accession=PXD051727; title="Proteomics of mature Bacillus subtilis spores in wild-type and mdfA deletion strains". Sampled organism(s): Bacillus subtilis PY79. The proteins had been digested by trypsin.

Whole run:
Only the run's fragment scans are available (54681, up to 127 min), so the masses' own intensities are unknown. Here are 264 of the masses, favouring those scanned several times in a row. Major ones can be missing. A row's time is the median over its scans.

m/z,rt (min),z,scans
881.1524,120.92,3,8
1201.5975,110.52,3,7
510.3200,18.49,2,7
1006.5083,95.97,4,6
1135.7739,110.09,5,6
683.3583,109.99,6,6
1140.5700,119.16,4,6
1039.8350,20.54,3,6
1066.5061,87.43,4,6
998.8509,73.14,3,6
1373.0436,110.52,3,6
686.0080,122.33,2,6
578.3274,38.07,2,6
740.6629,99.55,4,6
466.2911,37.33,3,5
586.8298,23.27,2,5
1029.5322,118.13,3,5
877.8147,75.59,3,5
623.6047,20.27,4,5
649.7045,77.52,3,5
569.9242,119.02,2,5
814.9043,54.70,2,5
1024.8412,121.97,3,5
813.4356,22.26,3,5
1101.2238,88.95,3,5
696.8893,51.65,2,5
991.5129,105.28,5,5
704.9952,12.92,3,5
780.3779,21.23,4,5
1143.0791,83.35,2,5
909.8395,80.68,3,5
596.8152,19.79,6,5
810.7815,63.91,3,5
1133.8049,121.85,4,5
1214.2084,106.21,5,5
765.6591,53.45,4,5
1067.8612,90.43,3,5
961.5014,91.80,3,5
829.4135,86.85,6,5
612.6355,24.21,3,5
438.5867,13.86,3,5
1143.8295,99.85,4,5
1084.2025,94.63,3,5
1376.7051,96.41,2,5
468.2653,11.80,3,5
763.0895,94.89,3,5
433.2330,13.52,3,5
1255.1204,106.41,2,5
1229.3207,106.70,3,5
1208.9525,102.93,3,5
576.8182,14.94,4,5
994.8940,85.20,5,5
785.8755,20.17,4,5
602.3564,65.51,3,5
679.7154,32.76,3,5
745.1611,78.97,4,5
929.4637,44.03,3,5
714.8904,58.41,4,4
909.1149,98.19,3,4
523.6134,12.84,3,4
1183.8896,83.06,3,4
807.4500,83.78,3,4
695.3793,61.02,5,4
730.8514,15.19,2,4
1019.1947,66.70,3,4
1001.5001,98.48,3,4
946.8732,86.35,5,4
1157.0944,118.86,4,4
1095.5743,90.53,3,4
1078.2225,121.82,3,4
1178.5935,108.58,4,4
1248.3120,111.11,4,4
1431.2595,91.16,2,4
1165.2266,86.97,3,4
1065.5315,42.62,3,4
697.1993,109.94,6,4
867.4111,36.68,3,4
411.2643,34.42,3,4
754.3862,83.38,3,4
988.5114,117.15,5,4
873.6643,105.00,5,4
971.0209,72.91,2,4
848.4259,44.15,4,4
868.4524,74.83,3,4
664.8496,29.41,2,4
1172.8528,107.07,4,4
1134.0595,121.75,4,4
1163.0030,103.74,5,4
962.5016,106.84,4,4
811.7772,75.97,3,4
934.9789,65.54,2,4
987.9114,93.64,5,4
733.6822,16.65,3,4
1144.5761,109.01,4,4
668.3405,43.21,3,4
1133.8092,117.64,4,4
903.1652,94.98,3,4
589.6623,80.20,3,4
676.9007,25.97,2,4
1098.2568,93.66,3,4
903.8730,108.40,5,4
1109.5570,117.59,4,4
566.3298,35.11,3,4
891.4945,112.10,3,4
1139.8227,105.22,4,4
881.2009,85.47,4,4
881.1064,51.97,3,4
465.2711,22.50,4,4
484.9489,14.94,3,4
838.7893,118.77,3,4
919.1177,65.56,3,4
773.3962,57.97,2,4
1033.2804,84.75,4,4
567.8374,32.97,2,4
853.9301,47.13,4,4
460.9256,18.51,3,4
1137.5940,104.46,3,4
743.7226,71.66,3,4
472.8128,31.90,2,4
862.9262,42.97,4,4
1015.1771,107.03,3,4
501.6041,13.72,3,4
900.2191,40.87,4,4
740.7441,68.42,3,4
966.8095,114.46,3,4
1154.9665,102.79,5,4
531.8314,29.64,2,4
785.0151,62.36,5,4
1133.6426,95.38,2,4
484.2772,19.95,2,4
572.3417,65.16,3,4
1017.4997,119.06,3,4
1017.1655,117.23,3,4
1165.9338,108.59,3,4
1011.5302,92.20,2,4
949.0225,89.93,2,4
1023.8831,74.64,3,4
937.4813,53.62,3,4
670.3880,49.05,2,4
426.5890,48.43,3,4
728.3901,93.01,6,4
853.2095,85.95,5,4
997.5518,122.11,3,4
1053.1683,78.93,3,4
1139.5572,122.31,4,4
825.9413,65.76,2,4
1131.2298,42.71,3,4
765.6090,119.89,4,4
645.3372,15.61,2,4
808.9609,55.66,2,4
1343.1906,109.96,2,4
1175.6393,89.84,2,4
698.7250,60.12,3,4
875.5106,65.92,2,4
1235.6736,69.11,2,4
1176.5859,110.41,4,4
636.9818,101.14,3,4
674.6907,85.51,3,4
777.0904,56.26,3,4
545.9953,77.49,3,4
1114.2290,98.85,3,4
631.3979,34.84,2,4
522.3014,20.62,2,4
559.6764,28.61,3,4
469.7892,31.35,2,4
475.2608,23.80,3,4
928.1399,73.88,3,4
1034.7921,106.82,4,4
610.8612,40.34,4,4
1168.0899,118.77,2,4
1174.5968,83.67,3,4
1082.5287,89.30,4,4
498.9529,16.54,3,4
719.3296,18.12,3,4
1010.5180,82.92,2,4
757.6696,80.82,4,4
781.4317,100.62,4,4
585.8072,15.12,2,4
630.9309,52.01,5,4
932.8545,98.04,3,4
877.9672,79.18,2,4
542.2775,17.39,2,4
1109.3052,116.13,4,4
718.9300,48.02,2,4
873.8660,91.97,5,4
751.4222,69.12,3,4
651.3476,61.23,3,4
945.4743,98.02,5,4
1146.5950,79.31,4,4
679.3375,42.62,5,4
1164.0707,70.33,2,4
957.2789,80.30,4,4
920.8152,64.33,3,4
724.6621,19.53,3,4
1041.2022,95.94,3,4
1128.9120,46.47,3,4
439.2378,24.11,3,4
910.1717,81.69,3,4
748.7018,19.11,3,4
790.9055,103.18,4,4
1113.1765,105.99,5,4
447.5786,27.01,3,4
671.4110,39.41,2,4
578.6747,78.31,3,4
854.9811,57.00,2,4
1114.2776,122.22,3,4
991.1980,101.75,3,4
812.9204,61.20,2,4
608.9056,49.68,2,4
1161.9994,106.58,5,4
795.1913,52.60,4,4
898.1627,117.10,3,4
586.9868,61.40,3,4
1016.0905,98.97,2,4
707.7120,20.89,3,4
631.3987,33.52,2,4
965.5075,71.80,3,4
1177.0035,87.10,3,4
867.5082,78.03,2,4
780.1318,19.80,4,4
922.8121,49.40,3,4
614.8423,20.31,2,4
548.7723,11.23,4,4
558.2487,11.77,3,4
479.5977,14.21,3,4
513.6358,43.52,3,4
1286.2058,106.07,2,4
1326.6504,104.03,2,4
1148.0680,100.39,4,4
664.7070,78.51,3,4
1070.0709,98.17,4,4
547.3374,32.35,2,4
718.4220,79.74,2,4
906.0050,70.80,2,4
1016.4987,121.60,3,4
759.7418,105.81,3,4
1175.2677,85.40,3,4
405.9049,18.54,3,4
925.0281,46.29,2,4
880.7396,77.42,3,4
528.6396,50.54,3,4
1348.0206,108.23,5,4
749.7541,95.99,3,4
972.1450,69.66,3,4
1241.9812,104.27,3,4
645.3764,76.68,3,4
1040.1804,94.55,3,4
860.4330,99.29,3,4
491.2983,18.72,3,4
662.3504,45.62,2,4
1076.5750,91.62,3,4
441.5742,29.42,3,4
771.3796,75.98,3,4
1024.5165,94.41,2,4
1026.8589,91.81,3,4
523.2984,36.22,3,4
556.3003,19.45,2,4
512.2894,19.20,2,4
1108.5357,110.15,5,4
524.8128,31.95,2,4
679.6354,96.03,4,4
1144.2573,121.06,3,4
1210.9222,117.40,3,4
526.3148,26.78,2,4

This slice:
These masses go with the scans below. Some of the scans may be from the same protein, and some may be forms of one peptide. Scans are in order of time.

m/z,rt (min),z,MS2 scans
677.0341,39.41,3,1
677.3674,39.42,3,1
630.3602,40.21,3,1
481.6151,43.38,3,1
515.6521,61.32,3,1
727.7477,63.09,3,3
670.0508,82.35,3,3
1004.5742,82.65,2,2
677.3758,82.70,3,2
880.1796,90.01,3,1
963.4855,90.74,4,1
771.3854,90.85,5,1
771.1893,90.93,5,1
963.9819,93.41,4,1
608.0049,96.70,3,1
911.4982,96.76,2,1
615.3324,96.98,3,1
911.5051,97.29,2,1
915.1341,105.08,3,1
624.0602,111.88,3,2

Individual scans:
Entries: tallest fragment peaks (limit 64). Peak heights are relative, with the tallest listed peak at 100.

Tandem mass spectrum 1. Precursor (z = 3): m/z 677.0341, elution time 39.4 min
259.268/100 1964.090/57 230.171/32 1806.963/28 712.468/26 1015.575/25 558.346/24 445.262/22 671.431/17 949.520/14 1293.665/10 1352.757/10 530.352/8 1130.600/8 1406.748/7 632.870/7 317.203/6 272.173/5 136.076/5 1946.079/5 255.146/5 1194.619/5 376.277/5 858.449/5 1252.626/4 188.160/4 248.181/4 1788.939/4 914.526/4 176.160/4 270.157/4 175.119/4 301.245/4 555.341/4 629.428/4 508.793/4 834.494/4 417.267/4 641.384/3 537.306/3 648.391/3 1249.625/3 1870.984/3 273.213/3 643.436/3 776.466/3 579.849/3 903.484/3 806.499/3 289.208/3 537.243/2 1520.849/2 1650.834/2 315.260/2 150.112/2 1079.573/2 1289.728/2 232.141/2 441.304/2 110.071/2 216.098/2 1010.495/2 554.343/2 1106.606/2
Best match: (+229.16)-SQIIYDTSDM(+15.99)K(+229.16)PR as its M+1 isotope
Chance of being right: 99%
Peak labels:
- y1 +R, 175.119
- y2 +P, 272.173
- y3 +K(+229.16), 629.428
- y4 +M(+15.99), 776.466
- y7 +TSD, 1079.573
- b1 +(+229.16)-S, 317.203
- b2 +Q, 445.262
- b3 +I, 558.346
- b4 +I, 671.431
- b5 +Y, 834.494
- b6 +D, 949.520
- b9 +TSD, 1252.626
- y2-NH3, 255.146
- y4-CH4SO, 712.468
- y6-CH4SO, 914.526
- y7-CH4SO, 1015.575
- y8-CH4SO, 1130.600
- y9-CH4SO, 1293.665
- y10-CH4SO, 1406.748
- a1, 289.208
- a2, 417.267
- a3, 530.352
- a4, 643.436
- a5, 806.499
- imm. Y, 136.076
- cleaved tag, 230.171

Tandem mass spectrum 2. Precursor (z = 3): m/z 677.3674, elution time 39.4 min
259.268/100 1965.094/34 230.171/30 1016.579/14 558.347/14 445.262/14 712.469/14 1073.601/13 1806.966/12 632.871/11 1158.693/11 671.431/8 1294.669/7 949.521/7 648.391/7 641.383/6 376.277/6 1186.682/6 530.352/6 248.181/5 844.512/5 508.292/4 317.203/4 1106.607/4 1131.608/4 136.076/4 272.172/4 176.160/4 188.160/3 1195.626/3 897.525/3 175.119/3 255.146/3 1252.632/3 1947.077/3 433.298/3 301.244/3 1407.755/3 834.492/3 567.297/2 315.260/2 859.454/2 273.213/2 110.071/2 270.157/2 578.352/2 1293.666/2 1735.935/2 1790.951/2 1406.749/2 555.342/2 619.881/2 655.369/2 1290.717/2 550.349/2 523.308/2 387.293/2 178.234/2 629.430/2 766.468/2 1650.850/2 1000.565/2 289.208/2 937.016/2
Best match: (+229.16)-SQIIYDTSDM(+15.99)K(+229.16)PR as its M+2 isotope
Chance of being right: 99%
Peak labels:
- y1 +R, 175.119
- y2 +P, 272.172
- y3 +K(+229.16), 629.430
- b1 +(+229.16)-S, 317.203
- b2 +Q, 445.262
- b3 +I, 558.347
- b4 +I, 671.431
- b5 +Y, 834.492
- b6 +D, 949.521
- b9 +TSD, 1252.632
- y2-NH3, 255.146
- y4-CH4SO, 712.469
- y9-CH4SO, 1293.666
- y10-CH4SO, 1406.749
- a1, 289.208
- a3, 530.352
- precursor-CH4SO(3+), 655.369
- imm. Y, 136.076
- cleaved tag, 230.171
- y9-CH4SO M+1, 1294.669
- y10-CH4SO M+1, 1407.755

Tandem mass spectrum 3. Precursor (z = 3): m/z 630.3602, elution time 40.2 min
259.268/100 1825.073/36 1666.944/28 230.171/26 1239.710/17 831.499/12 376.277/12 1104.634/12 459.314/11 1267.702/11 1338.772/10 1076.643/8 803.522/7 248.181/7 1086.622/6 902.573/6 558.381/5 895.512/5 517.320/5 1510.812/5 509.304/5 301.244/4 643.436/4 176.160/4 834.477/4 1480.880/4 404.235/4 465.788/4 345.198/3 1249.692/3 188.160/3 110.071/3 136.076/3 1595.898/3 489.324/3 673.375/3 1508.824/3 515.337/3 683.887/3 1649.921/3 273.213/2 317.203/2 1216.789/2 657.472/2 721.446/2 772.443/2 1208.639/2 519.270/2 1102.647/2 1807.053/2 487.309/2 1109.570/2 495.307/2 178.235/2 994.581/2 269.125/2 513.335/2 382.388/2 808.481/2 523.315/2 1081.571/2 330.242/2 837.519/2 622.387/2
Best match: (+229.16)-DK(+229.16)EVSSYVM(+15.99)K(+229.16)
Chance of being right: 99%
Peak labels:
- y1 +K(+229.16), 376.277
- y2 +M(+15.99), 523.315
- y3 +V, 622.387
- b1 +(+229.16)-D, 345.198
- b3 +K(+229.16)E, 831.499
- b4(2+) +V, 465.788
- b5(2+) +S, 509.304
- b6 +S, 1104.634
- b7 +Y, 1267.702
- b8(2+) +V, 683.887
- y2-CH4SO, 459.314
- y3-CH4SO, 558.381
- y4-CH4SO, 721.446
- y5-CH4SO, 808.481
- y6-CH4SO, 895.512
- y7-CH4SO, 994.581
- y9-CH4SO, 1480.880
- b6-H2O, 1086.622
- b7-H2O, 1249.692
- a1, 317.203
- a6, 1076.643
- a7, 1239.710
- imm. Y, 136.076
- cleaved tag, 230.171

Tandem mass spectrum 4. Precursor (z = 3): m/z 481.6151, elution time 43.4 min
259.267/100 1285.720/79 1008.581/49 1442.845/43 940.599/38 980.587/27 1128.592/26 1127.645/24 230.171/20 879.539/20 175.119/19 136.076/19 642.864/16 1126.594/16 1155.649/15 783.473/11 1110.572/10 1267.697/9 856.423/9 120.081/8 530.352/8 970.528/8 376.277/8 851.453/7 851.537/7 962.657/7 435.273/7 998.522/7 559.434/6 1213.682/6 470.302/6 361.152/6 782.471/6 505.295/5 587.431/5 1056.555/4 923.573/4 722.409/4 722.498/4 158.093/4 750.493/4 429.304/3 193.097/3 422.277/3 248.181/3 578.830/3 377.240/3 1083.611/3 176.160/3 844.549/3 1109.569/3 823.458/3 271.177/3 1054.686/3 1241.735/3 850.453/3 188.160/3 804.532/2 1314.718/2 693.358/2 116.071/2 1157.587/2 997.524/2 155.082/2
Best match: (+229.16)-K(+229.16)YEEFIR
Chance of being right: 90%
Peak labels:
- y1 +R, 175.119
- y3 +FI, 435.273
- y5 +EE, 693.358
- y6 +Y, 856.423
- b1 +(+229.16)-K(+229.16), 587.431
- b2 +Y, 750.493
- b3 +E, 879.539
- b4 +E, 1008.581
- b5 +F, 1155.649
- y1-NH3, 158.093
- y2-NH3, 271.177
- a1, 559.434
- a2, 722.498
- a3, 851.537
- a4, 980.587
- precursor, 1442.845
- imm. F, 120.081
- imm. Y, 136.076
- cleaved tag, 230.171

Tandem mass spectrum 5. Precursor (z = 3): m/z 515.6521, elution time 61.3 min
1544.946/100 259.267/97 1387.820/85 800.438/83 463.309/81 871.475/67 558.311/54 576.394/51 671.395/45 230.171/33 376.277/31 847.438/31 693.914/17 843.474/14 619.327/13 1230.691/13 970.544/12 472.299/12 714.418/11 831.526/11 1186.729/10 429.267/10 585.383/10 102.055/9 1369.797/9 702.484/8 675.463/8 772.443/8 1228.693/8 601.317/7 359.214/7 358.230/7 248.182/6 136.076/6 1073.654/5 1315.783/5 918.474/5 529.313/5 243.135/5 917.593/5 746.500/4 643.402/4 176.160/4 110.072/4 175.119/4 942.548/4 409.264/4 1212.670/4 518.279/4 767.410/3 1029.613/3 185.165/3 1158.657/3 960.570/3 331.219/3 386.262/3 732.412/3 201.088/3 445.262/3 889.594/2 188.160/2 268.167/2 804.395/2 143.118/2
Best match: (+229.16)-ELLEELK(+229.16)GR
Chance of being right: 90%
Peak labels:
- y1 +R, 175.119
- y4 +LK(+229.16)G, 702.484
- y5 +E, 831.526
- y6 +E, 960.570
- y7 +L, 1073.654
- y8 +L, 1186.729
- b1 +(+229.16)-E, 359.214
- b2 +L, 472.299
- b3 +L, 585.383
- b5 +EE, 843.474
- a1, 331.219
- precursor, 1544.946
- imm. E, 102.055
- cleaved tag, 230.171

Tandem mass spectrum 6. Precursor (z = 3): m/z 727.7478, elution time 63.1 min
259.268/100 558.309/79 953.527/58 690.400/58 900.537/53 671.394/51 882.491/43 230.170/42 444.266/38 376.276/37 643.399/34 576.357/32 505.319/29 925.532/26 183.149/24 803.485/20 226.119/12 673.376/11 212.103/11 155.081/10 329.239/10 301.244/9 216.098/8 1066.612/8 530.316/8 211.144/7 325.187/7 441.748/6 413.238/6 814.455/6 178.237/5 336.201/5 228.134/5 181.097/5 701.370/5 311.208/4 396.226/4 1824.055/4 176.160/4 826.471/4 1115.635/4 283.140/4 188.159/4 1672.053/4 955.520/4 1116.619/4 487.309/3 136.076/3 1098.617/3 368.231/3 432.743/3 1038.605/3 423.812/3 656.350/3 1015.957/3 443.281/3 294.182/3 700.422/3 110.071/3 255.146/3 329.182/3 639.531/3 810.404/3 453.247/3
Best match: (+229.16)-VNNIGPGAINTPINAEK(+229.16) as its M+1 isotope
Chance of being right: 90%
Peak labels:
- y1 +K(+229.16), 376.276
- y2 +E, 505.319
- y3 +A, 576.357
- y4 +N, 690.400
- y5 +I, 803.485
- y6 +P, 900.537
- y8 +NT, 1115.635
- b1 +(+229.16)-V, 329.239
- b2 +N, 443.281
- y2-H2O, 487.309
- y4-NH3, 673.376
- a1, 301.244
- internal GPG, 212.103
- internal PGA, 226.119
- internal GPGA, 283.140
- internal PIN, 325.187
- internal INT, 329.182
- internal PINA, 396.226
- internal PGAIN, 453.247
- cleaved tag, 230.170

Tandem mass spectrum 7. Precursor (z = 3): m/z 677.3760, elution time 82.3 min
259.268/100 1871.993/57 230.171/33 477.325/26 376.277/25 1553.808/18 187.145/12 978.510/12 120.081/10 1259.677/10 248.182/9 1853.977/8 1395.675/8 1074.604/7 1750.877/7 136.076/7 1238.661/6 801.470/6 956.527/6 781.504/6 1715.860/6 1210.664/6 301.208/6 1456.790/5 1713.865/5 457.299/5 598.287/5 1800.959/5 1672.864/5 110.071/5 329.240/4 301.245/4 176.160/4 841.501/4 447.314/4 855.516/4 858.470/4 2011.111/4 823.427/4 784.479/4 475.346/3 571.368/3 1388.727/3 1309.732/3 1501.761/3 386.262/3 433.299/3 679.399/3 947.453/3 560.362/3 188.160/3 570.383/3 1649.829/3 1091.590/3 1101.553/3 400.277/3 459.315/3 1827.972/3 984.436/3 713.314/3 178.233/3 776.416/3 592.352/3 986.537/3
Best match: (+229.16)-AVLEEAGASFETVVK(+229.16), carrying a sodium ion in place of a proton (+21.982 Da) at an undetermined site
Chance of being right: 35%
Close rivals: something unlisted (65%)
Peak labels:
- y1 +K(+229.16), 376.277
- y2 +V, 475.346
- y10, 1259.677
- y11 +E, 1388.727
- b1 +(+229.16)-A, 301.208
- b2 +V, 400.277
- y6-NH3, 956.527
- imm. F, 120.081
- cleaved tag, 230.171

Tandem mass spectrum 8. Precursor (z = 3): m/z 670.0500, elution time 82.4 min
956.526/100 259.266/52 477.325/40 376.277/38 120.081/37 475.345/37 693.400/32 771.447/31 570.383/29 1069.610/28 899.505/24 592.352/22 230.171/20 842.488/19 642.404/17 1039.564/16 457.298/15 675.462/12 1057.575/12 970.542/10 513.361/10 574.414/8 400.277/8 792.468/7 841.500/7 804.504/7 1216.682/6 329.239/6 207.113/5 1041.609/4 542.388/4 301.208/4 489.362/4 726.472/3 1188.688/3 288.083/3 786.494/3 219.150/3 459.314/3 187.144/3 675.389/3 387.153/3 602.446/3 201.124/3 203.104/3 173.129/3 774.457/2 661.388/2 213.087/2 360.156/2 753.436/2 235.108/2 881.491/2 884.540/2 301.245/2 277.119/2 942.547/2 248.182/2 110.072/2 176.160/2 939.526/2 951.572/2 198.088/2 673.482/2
Best match: (+229.16)-AVLEEAGASFETVVK(+229.16)
Chance of being right: 99%
Peak labels:
- y1 +K(+229.16), 376.277
- y2 +V, 475.345
- y3 +V, 574.414
- y4 +T, 675.462
- y5 +E, 804.504
- y6 +F, 951.572
- b1 +(+229.16)-A, 301.208
- b2 +V, 400.277
- b3 +L, 513.361
- b4 +E, 642.404
- b5 +E, 771.447
- b6 +A, 842.488
- b7 +G, 899.505
- b8 +A, 970.542
- b9 +S, 1057.575
- y5-H2O, 786.494
- b5-H2O, 753.436
- b7-H2O, 881.491
- b9-H2O, 1039.564
- a8, 942.547
- internal EEAG, 387.153
- imm. F, 120.081
- cleaved tag, 230.171

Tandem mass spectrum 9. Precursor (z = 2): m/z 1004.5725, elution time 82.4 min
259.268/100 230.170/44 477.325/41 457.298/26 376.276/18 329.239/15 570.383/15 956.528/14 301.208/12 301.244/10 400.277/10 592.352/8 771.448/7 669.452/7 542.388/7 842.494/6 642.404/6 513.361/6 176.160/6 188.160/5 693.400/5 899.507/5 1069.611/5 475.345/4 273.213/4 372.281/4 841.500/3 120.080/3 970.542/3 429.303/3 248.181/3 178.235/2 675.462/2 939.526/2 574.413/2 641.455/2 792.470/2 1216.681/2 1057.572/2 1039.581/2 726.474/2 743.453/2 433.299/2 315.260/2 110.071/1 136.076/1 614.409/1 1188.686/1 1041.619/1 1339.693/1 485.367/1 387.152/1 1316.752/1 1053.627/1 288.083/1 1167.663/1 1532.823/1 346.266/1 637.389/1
Same neutral mass as scan 8, at another charge and at about the same time. Shared peaks include scan 8's b5, b7, b8, b9, y1, y2, y3 and y4.
Best match: (+229.16)-AVLEEAGASFETVVK(+229.16)
Chance of being right: 99%
Peak labels:
- y1 +K(+229.16), 376.276
- y2 +V, 475.345
- y3 +V, 574.413
- y4 +T, 675.462
- b1 +(+229.16)-A, 301.208
- b2 +V, 400.277
- b3 +L, 513.361
- b4 +E, 642.404
- b5 +E, 771.448
- b7 +AG, 899.507
- b8 +A, 970.542
- b9 +S, 1057.572
- a1, 273.213
- a2, 372.281
- a3, 485.367
- a4, 614.409
- a5, 743.453
- internal EEAG, 387.152
- imm. F, 120.080
- cleaved tag, 230.170

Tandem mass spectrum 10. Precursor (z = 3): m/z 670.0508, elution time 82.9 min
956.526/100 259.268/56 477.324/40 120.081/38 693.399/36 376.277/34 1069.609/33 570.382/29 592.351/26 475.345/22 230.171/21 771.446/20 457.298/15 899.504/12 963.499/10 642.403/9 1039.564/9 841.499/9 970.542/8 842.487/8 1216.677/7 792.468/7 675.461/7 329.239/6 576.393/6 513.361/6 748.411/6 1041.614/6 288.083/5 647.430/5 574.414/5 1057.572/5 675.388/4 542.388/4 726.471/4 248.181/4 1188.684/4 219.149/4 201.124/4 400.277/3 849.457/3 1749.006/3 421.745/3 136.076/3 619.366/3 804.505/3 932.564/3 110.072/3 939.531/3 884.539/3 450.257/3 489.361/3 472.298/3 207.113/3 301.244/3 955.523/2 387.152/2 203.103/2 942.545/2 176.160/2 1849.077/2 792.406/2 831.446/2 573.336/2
Same neutral mass as scan 9, at another charge and at about the same time. Recurring here: scan 9's b5, b7, b8, b9, y1, y2, y3 and y4.
Best match: (+229.16)-AVLEEAGASFETVVK(+229.16)
Chance of being right: 98%
Peak labels:
- y1 +K(+229.16), 376.277
- y2 +V, 475.345
- y3 +V, 574.414
- y4 +T, 675.461
- y5 +E, 804.505
- b2 +(+229.16)-AV, 400.277
- b3 +L, 513.361
- b4 +E, 642.403
- b5 +E, 771.446
- b6 +A, 842.487
- b7 +G, 899.504
- b8 +A, 970.542
- b9 +S, 1057.572
- b9-H2O, 1039.564
- a8, 942.545
- internal EEAG, 387.152
- imm. F, 120.081
- cleaved tag, 230.171
Likely also present: (+229.16)-VQLVGDDLFVTNTK(+229.16), charge 3, m/z 669.72; its peaks: b2 457.298, y2 477.324, b3 570.382, b5 726.471, b6 841.499, b7 956.526, b8 1069.609, b9 1216.677

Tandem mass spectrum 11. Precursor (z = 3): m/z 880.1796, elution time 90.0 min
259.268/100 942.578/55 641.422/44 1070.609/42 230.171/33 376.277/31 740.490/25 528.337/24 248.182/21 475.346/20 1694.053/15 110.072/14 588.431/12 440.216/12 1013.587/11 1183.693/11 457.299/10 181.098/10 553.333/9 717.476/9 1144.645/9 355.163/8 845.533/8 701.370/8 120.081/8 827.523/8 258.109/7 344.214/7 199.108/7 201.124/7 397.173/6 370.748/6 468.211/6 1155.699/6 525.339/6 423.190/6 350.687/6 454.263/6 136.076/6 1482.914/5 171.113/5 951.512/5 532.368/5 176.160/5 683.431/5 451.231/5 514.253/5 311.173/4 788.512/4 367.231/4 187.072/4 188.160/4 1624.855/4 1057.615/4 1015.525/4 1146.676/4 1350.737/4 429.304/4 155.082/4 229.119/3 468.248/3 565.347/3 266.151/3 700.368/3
Best match: (+229.16)-NIALVSDAGLPTISDPGAEIVK(+229.16)
Chance of being right: 90%
Peak labels:
- y1 +K(+229.16), 376.277
- y2 +V, 475.346
- y3 +I, 588.431
- y4 +E, 717.476
- y5 +A, 788.512
- y6 +G, 845.533
- y7 +P, 942.578
- y8 +D, 1057.615
- y9 +S, 1144.645
- b1 +(+229.16)-N, 344.214
- b2 +I, 457.299
- b3 +A, 528.337
- b4 +L, 641.422
- b5 +V, 740.490
- b6 +S, 827.523
- b8 +DA, 1013.587
- b9 +G, 1070.609
- b10 +L, 1183.693
- a2, 429.304
- a10, 1155.699
- internal PG, 155.082
- internal GL, 171.113
- internal PT-H2O, 181.098
- internal DA, 187.072
- internal PT, 199.108
- internal IS, 201.124
- internal GAE, 258.109
- internal PGAE, 355.163
- internal PGAEI, 468.248
- internal PTISD, 514.253
- cleaved tag, 230.171

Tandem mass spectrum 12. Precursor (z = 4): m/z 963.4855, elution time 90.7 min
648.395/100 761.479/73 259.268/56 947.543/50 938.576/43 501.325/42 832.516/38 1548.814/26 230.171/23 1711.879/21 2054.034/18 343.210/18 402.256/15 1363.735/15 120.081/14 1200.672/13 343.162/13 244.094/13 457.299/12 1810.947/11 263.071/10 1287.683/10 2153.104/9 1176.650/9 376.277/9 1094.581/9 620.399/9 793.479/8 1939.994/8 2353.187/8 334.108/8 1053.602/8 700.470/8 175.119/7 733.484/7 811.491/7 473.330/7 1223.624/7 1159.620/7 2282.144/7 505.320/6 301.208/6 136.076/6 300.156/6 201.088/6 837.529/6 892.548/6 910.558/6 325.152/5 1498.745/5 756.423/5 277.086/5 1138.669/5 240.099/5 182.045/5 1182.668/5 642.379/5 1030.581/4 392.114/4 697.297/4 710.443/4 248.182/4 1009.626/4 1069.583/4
Best match: (+229.16)-ATVFIADM(+15.99)EQFAEVNEVYGQYFDTHK(+229.16)PAR
Chance of being right: 99%
Peak labels:
- y1 +R, 175.119
- y3 +PA, 343.210
- y4 +K(+229.16), 700.470
- y5 +H, 837.529
- y6 +T, 938.576
- y7 +D, 1053.602
- y8 +F, 1200.672
- y9 +Y, 1363.735
- y11 +GQ, 1548.814
- y12 +Y, 1711.879
- y13 +V, 1810.947
- y14 +E, 1939.994
- y15 +N, 2054.034
- y16 +V, 2153.104
- y17 +E, 2282.144
- y18 +A, 2353.187
- b1 +(+229.16)-A, 301.208
- b2 +T, 402.256
- b3 +V, 501.325
- b4 +F, 648.395
- b5 +I, 761.479
- b6 +A, 832.516
- b7 +D, 947.543
- b8 +M(+15.99), 1094.581
- b9 +E, 1223.624
- b11 +QF, 1498.745
- y8-H2O, 1182.668
- b8-CH4SO, 1030.581
- b9-CH4SO, 1159.620
- b10-CH4SO, 1287.683
- a3, 473.330
- a4, 620.399
- a5, 733.484
- internal AE, 201.088
- internal NE, 244.094
- internal DM(+15.99), 263.071
- internal M(+15.99)E, 277.086
- internal IAD, 300.156
- internal EVN-H2O, 325.152
- internal ADM(+15.99), 334.108
- internal EVN, 343.162
- internal DM(+15.99)E, 392.114
- imm. F, 120.081
- imm. Y, 136.076
- cleaved tag, 230.171

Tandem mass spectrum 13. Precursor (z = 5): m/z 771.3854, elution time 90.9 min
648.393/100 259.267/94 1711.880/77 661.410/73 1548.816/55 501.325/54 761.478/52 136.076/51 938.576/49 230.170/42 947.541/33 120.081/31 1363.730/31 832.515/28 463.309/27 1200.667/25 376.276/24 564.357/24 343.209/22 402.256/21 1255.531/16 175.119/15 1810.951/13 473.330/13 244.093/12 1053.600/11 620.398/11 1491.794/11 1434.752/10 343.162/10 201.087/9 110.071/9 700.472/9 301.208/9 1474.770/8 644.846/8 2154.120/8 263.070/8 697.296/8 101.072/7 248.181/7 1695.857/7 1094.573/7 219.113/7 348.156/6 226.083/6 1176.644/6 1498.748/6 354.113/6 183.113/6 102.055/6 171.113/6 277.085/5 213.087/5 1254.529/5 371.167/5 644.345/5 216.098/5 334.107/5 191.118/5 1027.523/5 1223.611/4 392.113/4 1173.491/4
Best match: (+229.16)-ATVFIADM(+15.99)EQFAEVN(+0.98)EVYGQYFDTHK(+229.16)PAR as its M+1 isotope
Chance of being right: 65%
Close rivals: (+229.16)-ATVFIADM(+15.99)EQ(+0.98)FAEVNEVYGQYFDTHK(+229.16)PAR as its M+1 isotope (25%)
Peak labels, assuming the first:
- y1 +R, 175.119
- y3 +PA, 343.209
- y4 +K(+229.16), 700.472
- y6 +TH, 938.576
- y7 +D, 1053.600
- y8 +F, 1200.667
- y9 +Y, 1363.730
- y10 +Q, 1491.794
- y11 +G, 1548.816
- y12 +Y, 1711.880
- y13 +V, 1810.951
- b1 +(+229.16)-A, 301.208
- b2 +T, 402.256
- b3 +V, 501.325
- b4 +F, 648.393
- b5 +I, 761.478
- b6 +A, 832.515
- b7 +D, 947.541
- b8 +M(+15.99), 1094.573
- b9 +E, 1223.611
- b11 +QF, 1498.748
- y10-NH3, 1474.770
- b11-CH4SO, 1434.752
- a3, 473.330
- a4, 620.398
- internal FA-CO, 191.118
- internal AE, 201.087
- internal FA, 219.113
- internal DM(+15.99), 263.070
- internal M(+15.99)E, 277.085
- internal ADM(+15.99), 334.107
- internal FAE, 348.156
- internal DM(+15.99)E, 392.113
- imm. Q, 101.072
- imm. E, 102.055
- imm. H, 110.071
- imm. F, 120.081
- imm. Y, 136.076
- cleaved tag, 230.170

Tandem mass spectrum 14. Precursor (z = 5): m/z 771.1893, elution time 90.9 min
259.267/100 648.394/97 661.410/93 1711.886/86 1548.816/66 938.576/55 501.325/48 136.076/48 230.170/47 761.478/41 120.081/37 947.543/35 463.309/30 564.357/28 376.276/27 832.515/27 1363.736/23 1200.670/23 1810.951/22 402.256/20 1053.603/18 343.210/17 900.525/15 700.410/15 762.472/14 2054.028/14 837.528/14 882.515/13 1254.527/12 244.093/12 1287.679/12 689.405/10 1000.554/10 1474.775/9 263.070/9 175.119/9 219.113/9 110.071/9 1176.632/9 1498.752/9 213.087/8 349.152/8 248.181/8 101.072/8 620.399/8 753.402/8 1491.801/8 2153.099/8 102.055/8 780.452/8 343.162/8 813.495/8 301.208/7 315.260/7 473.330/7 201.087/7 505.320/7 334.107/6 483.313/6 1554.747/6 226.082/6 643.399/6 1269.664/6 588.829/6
Best match: (+229.16)-ATVFIADM(+15.99)EQFAEVNEVYGQYFDTHK(+229.16)PAR as its M+1 isotope
Chance of being right: 98%
Peak labels:
- y1 +R, 175.119
- y3 +PA, 343.210
- y5 +HK(+229.16), 837.528
- y6 +T, 938.576
- y7 +D, 1053.603
- y8 +F, 1200.670
- y9 +Y, 1363.736
- y10 +Q, 1491.801
- y11 +G, 1548.816
- y12 +Y, 1711.886
- y13 +V, 1810.951
- y15 +NE, 2054.028
- y16 +V, 2153.099
- b1 +(+229.16)-A, 301.208
- b2 +T, 402.256
- b3 +V, 501.325
- b4 +F, 648.394
- b5 +I, 761.478
- b6 +A, 832.515
- b7 +D, 947.543
- b11, 1498.752
- y10-NH3, 1474.775
- b3-H2O, 483.313
- b10-CH4SO, 1287.679
- a3, 473.330
- a4, 620.399
- internal AE, 201.087
- internal FA, 219.113
- internal NE-H2O, 226.082
- internal NE, 244.093
- internal DM(+15.99), 263.070
- internal ADM(+15.99), 334.107
- internal EVN, 343.162
- internal YGQ, 349.152
- imm. Q, 101.072
- imm. E, 102.055
- imm. H, 110.071
- imm. F, 120.081
- imm. Y, 136.076
- cleaved tag, 230.170

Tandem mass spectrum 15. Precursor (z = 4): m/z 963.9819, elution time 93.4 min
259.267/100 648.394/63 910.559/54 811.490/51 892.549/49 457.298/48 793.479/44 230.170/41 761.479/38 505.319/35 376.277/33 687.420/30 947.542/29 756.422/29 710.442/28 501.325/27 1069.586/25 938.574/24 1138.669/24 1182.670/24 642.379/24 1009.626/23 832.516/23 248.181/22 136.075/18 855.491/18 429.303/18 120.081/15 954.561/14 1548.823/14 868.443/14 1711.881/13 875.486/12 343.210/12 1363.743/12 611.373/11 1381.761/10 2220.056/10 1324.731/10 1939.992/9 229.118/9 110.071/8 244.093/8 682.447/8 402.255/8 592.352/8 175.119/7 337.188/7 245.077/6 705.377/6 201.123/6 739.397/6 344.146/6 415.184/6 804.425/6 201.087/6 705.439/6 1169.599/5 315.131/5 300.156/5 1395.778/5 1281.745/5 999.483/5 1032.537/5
Best match: (+229.16)-ATVFIADM(+15.99)EQFAEVN(+0.98)EVYGQYFDTHK(+229.16)PAR as its M+1 isotope
Chance of being right: 75%
Close rivals: (+229.16)-ATVFIADM(+15.99)EQ(+0.98)FAEVNEVYGQYFDTHK(+229.16)PAR as its M+1 isotope (15%)
Peak labels, assuming the first:
- y1 +R, 175.119
- y3 +PA, 343.210
- y6 +THK(+229.16), 938.574
- y9 +YFD, 1363.743
- y11 +GQ, 1548.823
- y12 +Y, 1711.881
- y14 +EV, 1939.992
- b2 +(+229.16)-AT, 402.255
- b3 +V, 501.325
- b4 +F, 648.394
- b5 +I, 761.479
- b6 +A, 832.516
- b7 +D, 947.542
- y8-H2O, 1182.670
- internal IAD, 300.156
- internal EVN(+0.98), 344.146
- internal AEVN(+0.98), 415.184
- imm. H, 110.071
- imm. F, 120.081
- imm. Y, 136.075
- cleaved tag, 230.170

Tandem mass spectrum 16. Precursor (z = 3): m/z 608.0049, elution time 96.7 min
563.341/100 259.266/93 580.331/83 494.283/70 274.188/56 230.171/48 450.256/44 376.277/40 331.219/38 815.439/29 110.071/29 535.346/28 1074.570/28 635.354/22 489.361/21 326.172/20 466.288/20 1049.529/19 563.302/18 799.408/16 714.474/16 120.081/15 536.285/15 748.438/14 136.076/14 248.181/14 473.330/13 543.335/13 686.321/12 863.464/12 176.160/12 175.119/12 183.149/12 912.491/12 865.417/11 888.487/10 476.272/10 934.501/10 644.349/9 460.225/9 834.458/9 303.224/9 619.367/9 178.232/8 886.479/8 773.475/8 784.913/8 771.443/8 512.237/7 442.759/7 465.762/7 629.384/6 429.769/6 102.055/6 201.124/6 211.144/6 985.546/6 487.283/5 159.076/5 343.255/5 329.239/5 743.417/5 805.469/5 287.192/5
Best match: (+229.16)-YGIPIDADLVFDVR
Chance of being right: 99%
Peak labels:
- y1 +R, 175.119
- y2 +V, 274.188
- y4 +FD, 536.285
- y5 +V, 635.354
- y6 +L, 748.438
- y7 +D, 863.464
- y8 +A, 934.501
- y9 +D, 1049.529
- b2 +(+229.16)-YG, 450.256
- b3 +I, 563.341
- b5 +PI, 773.475
- b8 +DAD, 1074.570
- a3, 535.346
- internal PID, 326.172
- internal PIDAD, 512.237
- imm. F, 120.081
- imm. Y, 136.076
- cleaved tag, 230.171

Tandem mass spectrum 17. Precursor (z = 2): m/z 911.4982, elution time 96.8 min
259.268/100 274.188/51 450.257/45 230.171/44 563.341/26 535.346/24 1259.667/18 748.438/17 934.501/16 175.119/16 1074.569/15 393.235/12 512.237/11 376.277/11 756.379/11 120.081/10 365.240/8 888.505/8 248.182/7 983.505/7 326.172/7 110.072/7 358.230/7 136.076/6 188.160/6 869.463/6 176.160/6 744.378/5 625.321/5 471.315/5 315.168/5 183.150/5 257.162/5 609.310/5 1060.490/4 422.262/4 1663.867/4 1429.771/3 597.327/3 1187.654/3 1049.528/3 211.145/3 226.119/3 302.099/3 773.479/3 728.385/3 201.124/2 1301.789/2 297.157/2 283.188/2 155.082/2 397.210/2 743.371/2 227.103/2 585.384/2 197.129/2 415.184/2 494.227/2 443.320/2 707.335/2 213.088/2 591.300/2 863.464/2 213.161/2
The same neutral mass as scan 16, at another charge and at about the same time. Shared peaks include scan 16's b5, b8, y1, y2, y6, y7, y8 and y9.
Best match: (+229.16)-YGIPIDADLVFDVR
Chance of being right: 99%
Peak labels:
- y1 +R, 175.119
- y2 +V, 274.188
- y6, 748.438
- y7 +D, 863.464
- y8 +A, 934.501
- y9 +D, 1049.528
- y11 +PI, 1259.667
- y13 +GI, 1429.771
- b1 +(+229.16)-Y, 393.235
- b2 +G, 450.257
- b3 +I, 563.341
- b5 +PI, 773.479
- b6 +D, 888.505
- b8 +AD, 1074.569
- b9 +L, 1187.654
- y2-NH3, 257.162
- a1, 365.240
- a2, 422.262
- a3, 535.346
- internal IP-CO, 183.150
- internal IP, 211.145
- internal LV, 213.161
- internal DAD, 302.099
- internal PID, 326.172
- internal PIDA, 397.210
- internal IDAD, 415.184
- internal PIDAD, 512.237
- internal PIDADL, 625.321
- imm. F, 120.081
- imm. Y, 136.076
- cleaved tag, 230.171

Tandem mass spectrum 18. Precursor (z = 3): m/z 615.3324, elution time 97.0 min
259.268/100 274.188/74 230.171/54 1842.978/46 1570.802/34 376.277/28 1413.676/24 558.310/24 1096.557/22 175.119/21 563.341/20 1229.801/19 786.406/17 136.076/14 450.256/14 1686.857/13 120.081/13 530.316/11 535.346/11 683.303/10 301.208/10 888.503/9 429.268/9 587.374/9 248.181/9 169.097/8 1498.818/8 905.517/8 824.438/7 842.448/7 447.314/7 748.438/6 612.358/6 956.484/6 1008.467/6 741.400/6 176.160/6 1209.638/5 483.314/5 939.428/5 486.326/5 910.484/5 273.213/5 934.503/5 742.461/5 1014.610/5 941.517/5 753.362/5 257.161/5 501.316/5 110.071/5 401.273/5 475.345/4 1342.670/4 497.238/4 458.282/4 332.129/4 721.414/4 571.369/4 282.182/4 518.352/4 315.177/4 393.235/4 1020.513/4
Compared with scan 16, the neutral mass is about 21.98 Da heavier. The peaks in common include scan 16's b2, b3, y1, y2 and y6. Shifted by that mass: scan 16's b8 to 1096.557, y8 to 956.484.
Best match: (+229.16)-YGIPIDADLVFDVR and a sodium ion in place of a proton (+21.982 Da), position not fixed by the fragments
Chance of being right: 90%
Peak labels:
- y1 +R, 175.119
- y2 +V, 274.188
- y6, 748.438
- y8 +AD(+21.98), 956.484
- b1 +(+229.16)-Y, 393.235
- b2 +G, 450.256
- b3 +I, 563.341
- b6 +PID, 888.503
- b8 +AD(+21.98), 1096.557
- b9 +L, 1209.638
- b12 +VFD, 1570.802
- y2-NH3, 257.161
- a3, 535.346
- internal D(+21.98)LVF, 497.238
- imm. F, 120.081
- imm. Y, 136.076
- cleaved tag, 230.171

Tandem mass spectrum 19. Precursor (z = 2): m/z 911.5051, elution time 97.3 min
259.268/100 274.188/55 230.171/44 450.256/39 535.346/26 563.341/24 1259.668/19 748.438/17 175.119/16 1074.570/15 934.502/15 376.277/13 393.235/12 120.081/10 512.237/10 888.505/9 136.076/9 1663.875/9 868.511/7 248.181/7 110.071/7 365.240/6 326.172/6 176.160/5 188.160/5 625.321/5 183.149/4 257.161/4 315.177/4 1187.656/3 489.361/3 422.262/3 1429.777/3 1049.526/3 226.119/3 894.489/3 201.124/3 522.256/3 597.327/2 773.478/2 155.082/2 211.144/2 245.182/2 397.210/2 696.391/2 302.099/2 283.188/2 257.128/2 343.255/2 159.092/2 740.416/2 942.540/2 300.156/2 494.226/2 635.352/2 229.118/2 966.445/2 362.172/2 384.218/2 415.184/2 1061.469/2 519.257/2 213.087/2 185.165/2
Same neutral mass as scan 16, at another charge. The peaks in common include scan 16's b5, b8, y1, y2, y5, y6, y8 and y9.
Best match: (+229.16)-YGIPIDADLVFDVR
Chance of being right: 99%
Peak labels:
- y1 +R, 175.119
- y2 +V, 274.188
- y5 +VFD, 635.352
- y6 +L, 748.438
- y8 +AD, 934.502
- y9 +D, 1049.526
- y11 +PI, 1259.668
- y13 +GI, 1429.777
- b1 +(+229.16)-Y, 393.235
- b2 +G, 450.256
- b3 +I, 563.341
- b5 +PI, 773.478
- b6 +D, 888.505
- b8 +AD, 1074.570
- b9 +L, 1187.656
- y2-NH3, 257.161
- y4-NH3, 519.257
- a1, 365.240
- a2, 422.262
- a3, 535.346
- internal IP-CO, 183.149
- internal ID-CO, 201.124
- internal IP, 211.144
- internal ID, 229.118
- internal IDA, 300.156
- internal DAD, 302.099
- internal PID, 326.172
- internal VFD, 362.172
- internal PIDA, 397.210
- internal IDAD, 415.184
- internal PIDAD, 512.237
- internal PIDADL, 625.321
- imm. F, 120.081
- imm. Y, 136.076
- cleaved tag, 230.171

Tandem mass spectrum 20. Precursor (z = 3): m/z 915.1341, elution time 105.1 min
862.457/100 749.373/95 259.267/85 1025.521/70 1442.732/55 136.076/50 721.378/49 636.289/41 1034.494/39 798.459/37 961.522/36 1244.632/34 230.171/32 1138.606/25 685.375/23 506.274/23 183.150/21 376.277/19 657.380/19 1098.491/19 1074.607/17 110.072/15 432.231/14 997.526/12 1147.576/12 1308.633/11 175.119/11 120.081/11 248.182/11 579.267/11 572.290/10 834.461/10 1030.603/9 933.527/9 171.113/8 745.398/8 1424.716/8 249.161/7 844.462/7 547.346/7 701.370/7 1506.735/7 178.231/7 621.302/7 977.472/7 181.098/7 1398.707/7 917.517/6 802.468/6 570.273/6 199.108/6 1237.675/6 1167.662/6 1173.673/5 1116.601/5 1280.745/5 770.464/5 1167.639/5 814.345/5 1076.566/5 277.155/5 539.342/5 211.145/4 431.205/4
Best match: (+229.16)-SDM(+15.99)GILYLVPTPIGNLEDM(+15.99)TFR
Chance of being right: 99%
Peak labels:
- y1 +R, 175.119
- y4 +M(+15.99)TF, 570.273
- y6 +ED, 814.345
- y9 +GNL, 1098.491
- y11 +PI, 1308.633
- y13 +PT, 1506.735
- b2 +(+229.16)-SD, 432.231
- b3 +M(+15.99), 579.267
- b4 +G, 636.289
- b5 +I, 749.373
- b6 +L, 862.457
- b7 +Y, 1025.521
- b8 +L, 1138.606
- b9 +V, 1237.675
- y4-CH4SO, 506.274
- y5-CH4SO, 621.302
- y8-CH4SO, 977.472
- y9-CH4SO, 1034.494
- y11-CH4SO, 1244.632
- y13-CH4SO, 1442.732
- y20-H2O(2+), 1147.576
- b4-CH4SO, 572.290
- b5-CH4SO, 685.375
- b6-CH4SO, 798.459
- b7-CH4SO, 961.522
- b8-CH4SO, 1074.607
- b9-CH4SO, 1173.673
- a5, 721.378
- a6, 834.461
- a7, 997.526
- internal GI, 171.113
- internal PT-H2O, 181.098
- internal PI-CO, 183.150
- internal PT, 199.108
- internal PI, 211.145
- internal LY-CO, 249.161
- internal LY, 277.155
- imm. F, 120.081
- imm. Y, 136.076
- cleaved tag, 230.171

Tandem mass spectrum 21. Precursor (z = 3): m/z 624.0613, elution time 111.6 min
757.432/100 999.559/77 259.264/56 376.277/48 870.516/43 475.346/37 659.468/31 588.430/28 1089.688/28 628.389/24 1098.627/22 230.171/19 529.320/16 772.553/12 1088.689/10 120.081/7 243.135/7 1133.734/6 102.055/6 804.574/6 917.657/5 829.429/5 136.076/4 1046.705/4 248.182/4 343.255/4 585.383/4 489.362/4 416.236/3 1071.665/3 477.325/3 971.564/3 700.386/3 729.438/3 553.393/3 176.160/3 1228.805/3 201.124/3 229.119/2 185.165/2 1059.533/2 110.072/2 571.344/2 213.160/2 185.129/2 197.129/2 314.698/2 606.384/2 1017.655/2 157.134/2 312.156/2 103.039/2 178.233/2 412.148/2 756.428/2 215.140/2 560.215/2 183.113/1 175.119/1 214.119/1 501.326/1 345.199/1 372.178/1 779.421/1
Best match: (+229.16)-DALVEIEVIALVK(+229.16)
Chance of being right: 99%
Peak labels:
- y1 +K(+229.16), 376.277
- y2 +V, 475.346
- y3 +L, 588.430
- y4 +A, 659.468
- y5 +I, 772.553
- b1 +(+229.16)-D, 345.199
- b2 +A, 416.236
- b3 +L, 529.320
- b4 +V, 628.389
- b5 +E, 757.432
- b6 +I, 870.516
- b7 +E, 999.559
- b8 +V, 1098.627
- a3, 501.326
- a5, 729.438
- a7, 971.564
- internal AL-CO, 157.134
- internal AL, 185.129
- internal LV-CO, 185.165
- internal VE-CO, 201.124
- internal LV, 213.160
- internal EI-CO, 215.140
- internal VE, 229.119
- internal EI, 243.135
- internal EIE, 372.178
- imm. E, 102.055
- cleaved tag, 230.171

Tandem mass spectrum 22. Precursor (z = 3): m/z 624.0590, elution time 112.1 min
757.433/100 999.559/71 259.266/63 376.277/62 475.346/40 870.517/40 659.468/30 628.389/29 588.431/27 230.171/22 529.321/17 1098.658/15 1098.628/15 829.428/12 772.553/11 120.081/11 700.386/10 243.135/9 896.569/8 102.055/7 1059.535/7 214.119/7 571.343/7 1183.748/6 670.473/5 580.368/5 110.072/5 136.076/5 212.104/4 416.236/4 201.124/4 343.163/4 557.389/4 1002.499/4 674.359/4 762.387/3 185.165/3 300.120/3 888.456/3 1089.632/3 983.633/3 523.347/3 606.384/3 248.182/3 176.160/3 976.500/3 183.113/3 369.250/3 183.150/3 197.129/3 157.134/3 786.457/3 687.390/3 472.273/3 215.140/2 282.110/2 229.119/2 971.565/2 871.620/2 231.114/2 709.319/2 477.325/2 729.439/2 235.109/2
Same precursor as scan 21 and at about the same time. Recurring here: that scan's b6, b7, b8, y1, y2, y3, y4 and y5.
Best match: (+229.16)-DALVEIEVIALVK(+229.16)
Chance of being right: 99%
Peak labels:
- y1 +K(+229.16), 376.277
- y2 +V, 475.346
- y3 +L, 588.431
- y4 +A, 659.468
- y5 +I, 772.553
- y6 +V, 871.620
- b2 +(+229.16)-DA, 416.236
- b3 +L, 529.321
- b4 +V, 628.389
- b5 +E, 757.433
- b6 +I, 870.517
- b7 +E, 999.559
- b8 +V, 1098.628
- y7-NH3, 983.633
- a5, 729.439
- a7, 971.565
- internal VE-CO, 201.124
- internal EI-CO, 215.140
- internal VE, 229.119
- internal EI, 243.135
- imm. E, 102.055
- cleaved tag, 230.171

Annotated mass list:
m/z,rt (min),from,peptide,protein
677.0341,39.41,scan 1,(+229.16)-SQIIYDTSDM(+15.99)K(+229.16)PR as its M+1 isotope,yvcJ
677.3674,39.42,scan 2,(+229.16)-SQIIYDTSDM(+15.99)K(+229.16)PR as its M+2 isotope,yvcJ
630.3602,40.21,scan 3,(+229.16)-DK(+229.16)EVSSYVM(+15.99)K(+229.16),yvcJ
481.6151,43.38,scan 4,(+229.16)-K(+229.16)YEEFIR,rsmI
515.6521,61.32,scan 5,(+229.16)-ELLEELK(+229.16)GR,yvcJ
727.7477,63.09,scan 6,(+229.16)-VNNIGPGAINTPINAEK(+229.16) as its M+1 isotope,gdh
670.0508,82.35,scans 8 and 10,(+229.16)-AVLEEAGASFETVVK(+229.16),ridA
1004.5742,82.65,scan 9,(+229.16)-AVLEEAGASFETVVK(+229.16),ridA
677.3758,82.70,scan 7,"(+229.16)-AVLEEAGASFETVVK(+229.16) and a sodium ion in place of a proton (+21.982 Da), position not fixed by the fragments (only a guess)","ridA, if the peptide is right"
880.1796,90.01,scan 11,(+229.16)-NIALVSDAGLPTISDPGAEIVK(+229.16),rsmI
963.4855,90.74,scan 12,(+229.16)-ATVFIADM(+15.99)EQFAEVNEVYGQYFDTHK(+229.16)PAR,ridA
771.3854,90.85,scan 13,(+229.16)-ATVFIADM(+15.99)EQFAEVN(+0.98)EVYGQYFDTHK(+229.16)PAR as its M+1 isotope (uncertain),ridA
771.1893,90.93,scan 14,(+229.16)-ATVFIADM(+15.99)EQFAEVNEVYGQYFDTHK(+229.16)PAR as its M+1 isotope,ridA
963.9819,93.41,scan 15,(+229.16)-ATVFIADM(+15.99)EQFAEVN(+0.98)EVYGQYFDTHK(+229.16)PAR as its M+1 isotope (uncertain),ridA
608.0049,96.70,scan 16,(+229.16)-YGIPIDADLVFDVR,yvcJ
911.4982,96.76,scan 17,(+229.16)-YGIPIDADLVFDVR,yvcJ
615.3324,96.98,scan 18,"(+229.16)-YGIPIDADLVFDVR plus a sodium ion in place of a proton (+21.982 Da), site not determined",yvcJ
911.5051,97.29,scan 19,(+229.16)-YGIPIDADLVFDVR,yvcJ
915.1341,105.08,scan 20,(+229.16)-SDM(+15.99)GILYLVPTPIGNLEDM(+15.99)TFR,rsmI
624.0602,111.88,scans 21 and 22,(+229.16)-DALVEIEVIALVK(+229.16),ridA

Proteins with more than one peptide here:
- Scans 1, 2, 3, 5, 16, 17, 18 and 19: 4 peptides of Nucleotide-binding protein YvcJ (yvcJ, O06973). These scans cover residues 132-153, 182-195 and 213-222 of its 295 residues.
- Scans 4, 11 and 20: 3 peptides of Ribosomal RNA small subunit methyltransferase I (rsmI, P37544). These scans cover residues 12-33, 89-110 and 203-209 of its 292 residues.
- Scans 8, 9, 10, 12, 13, 14, 15, 21 and 22: 3 peptides of 2-iminobutanoate/2-iminopropanoate deaminase (ridA, P37552). These scans cover residues 59-102 and 113-125 of its 125 residues. Scan 7 may belong here too.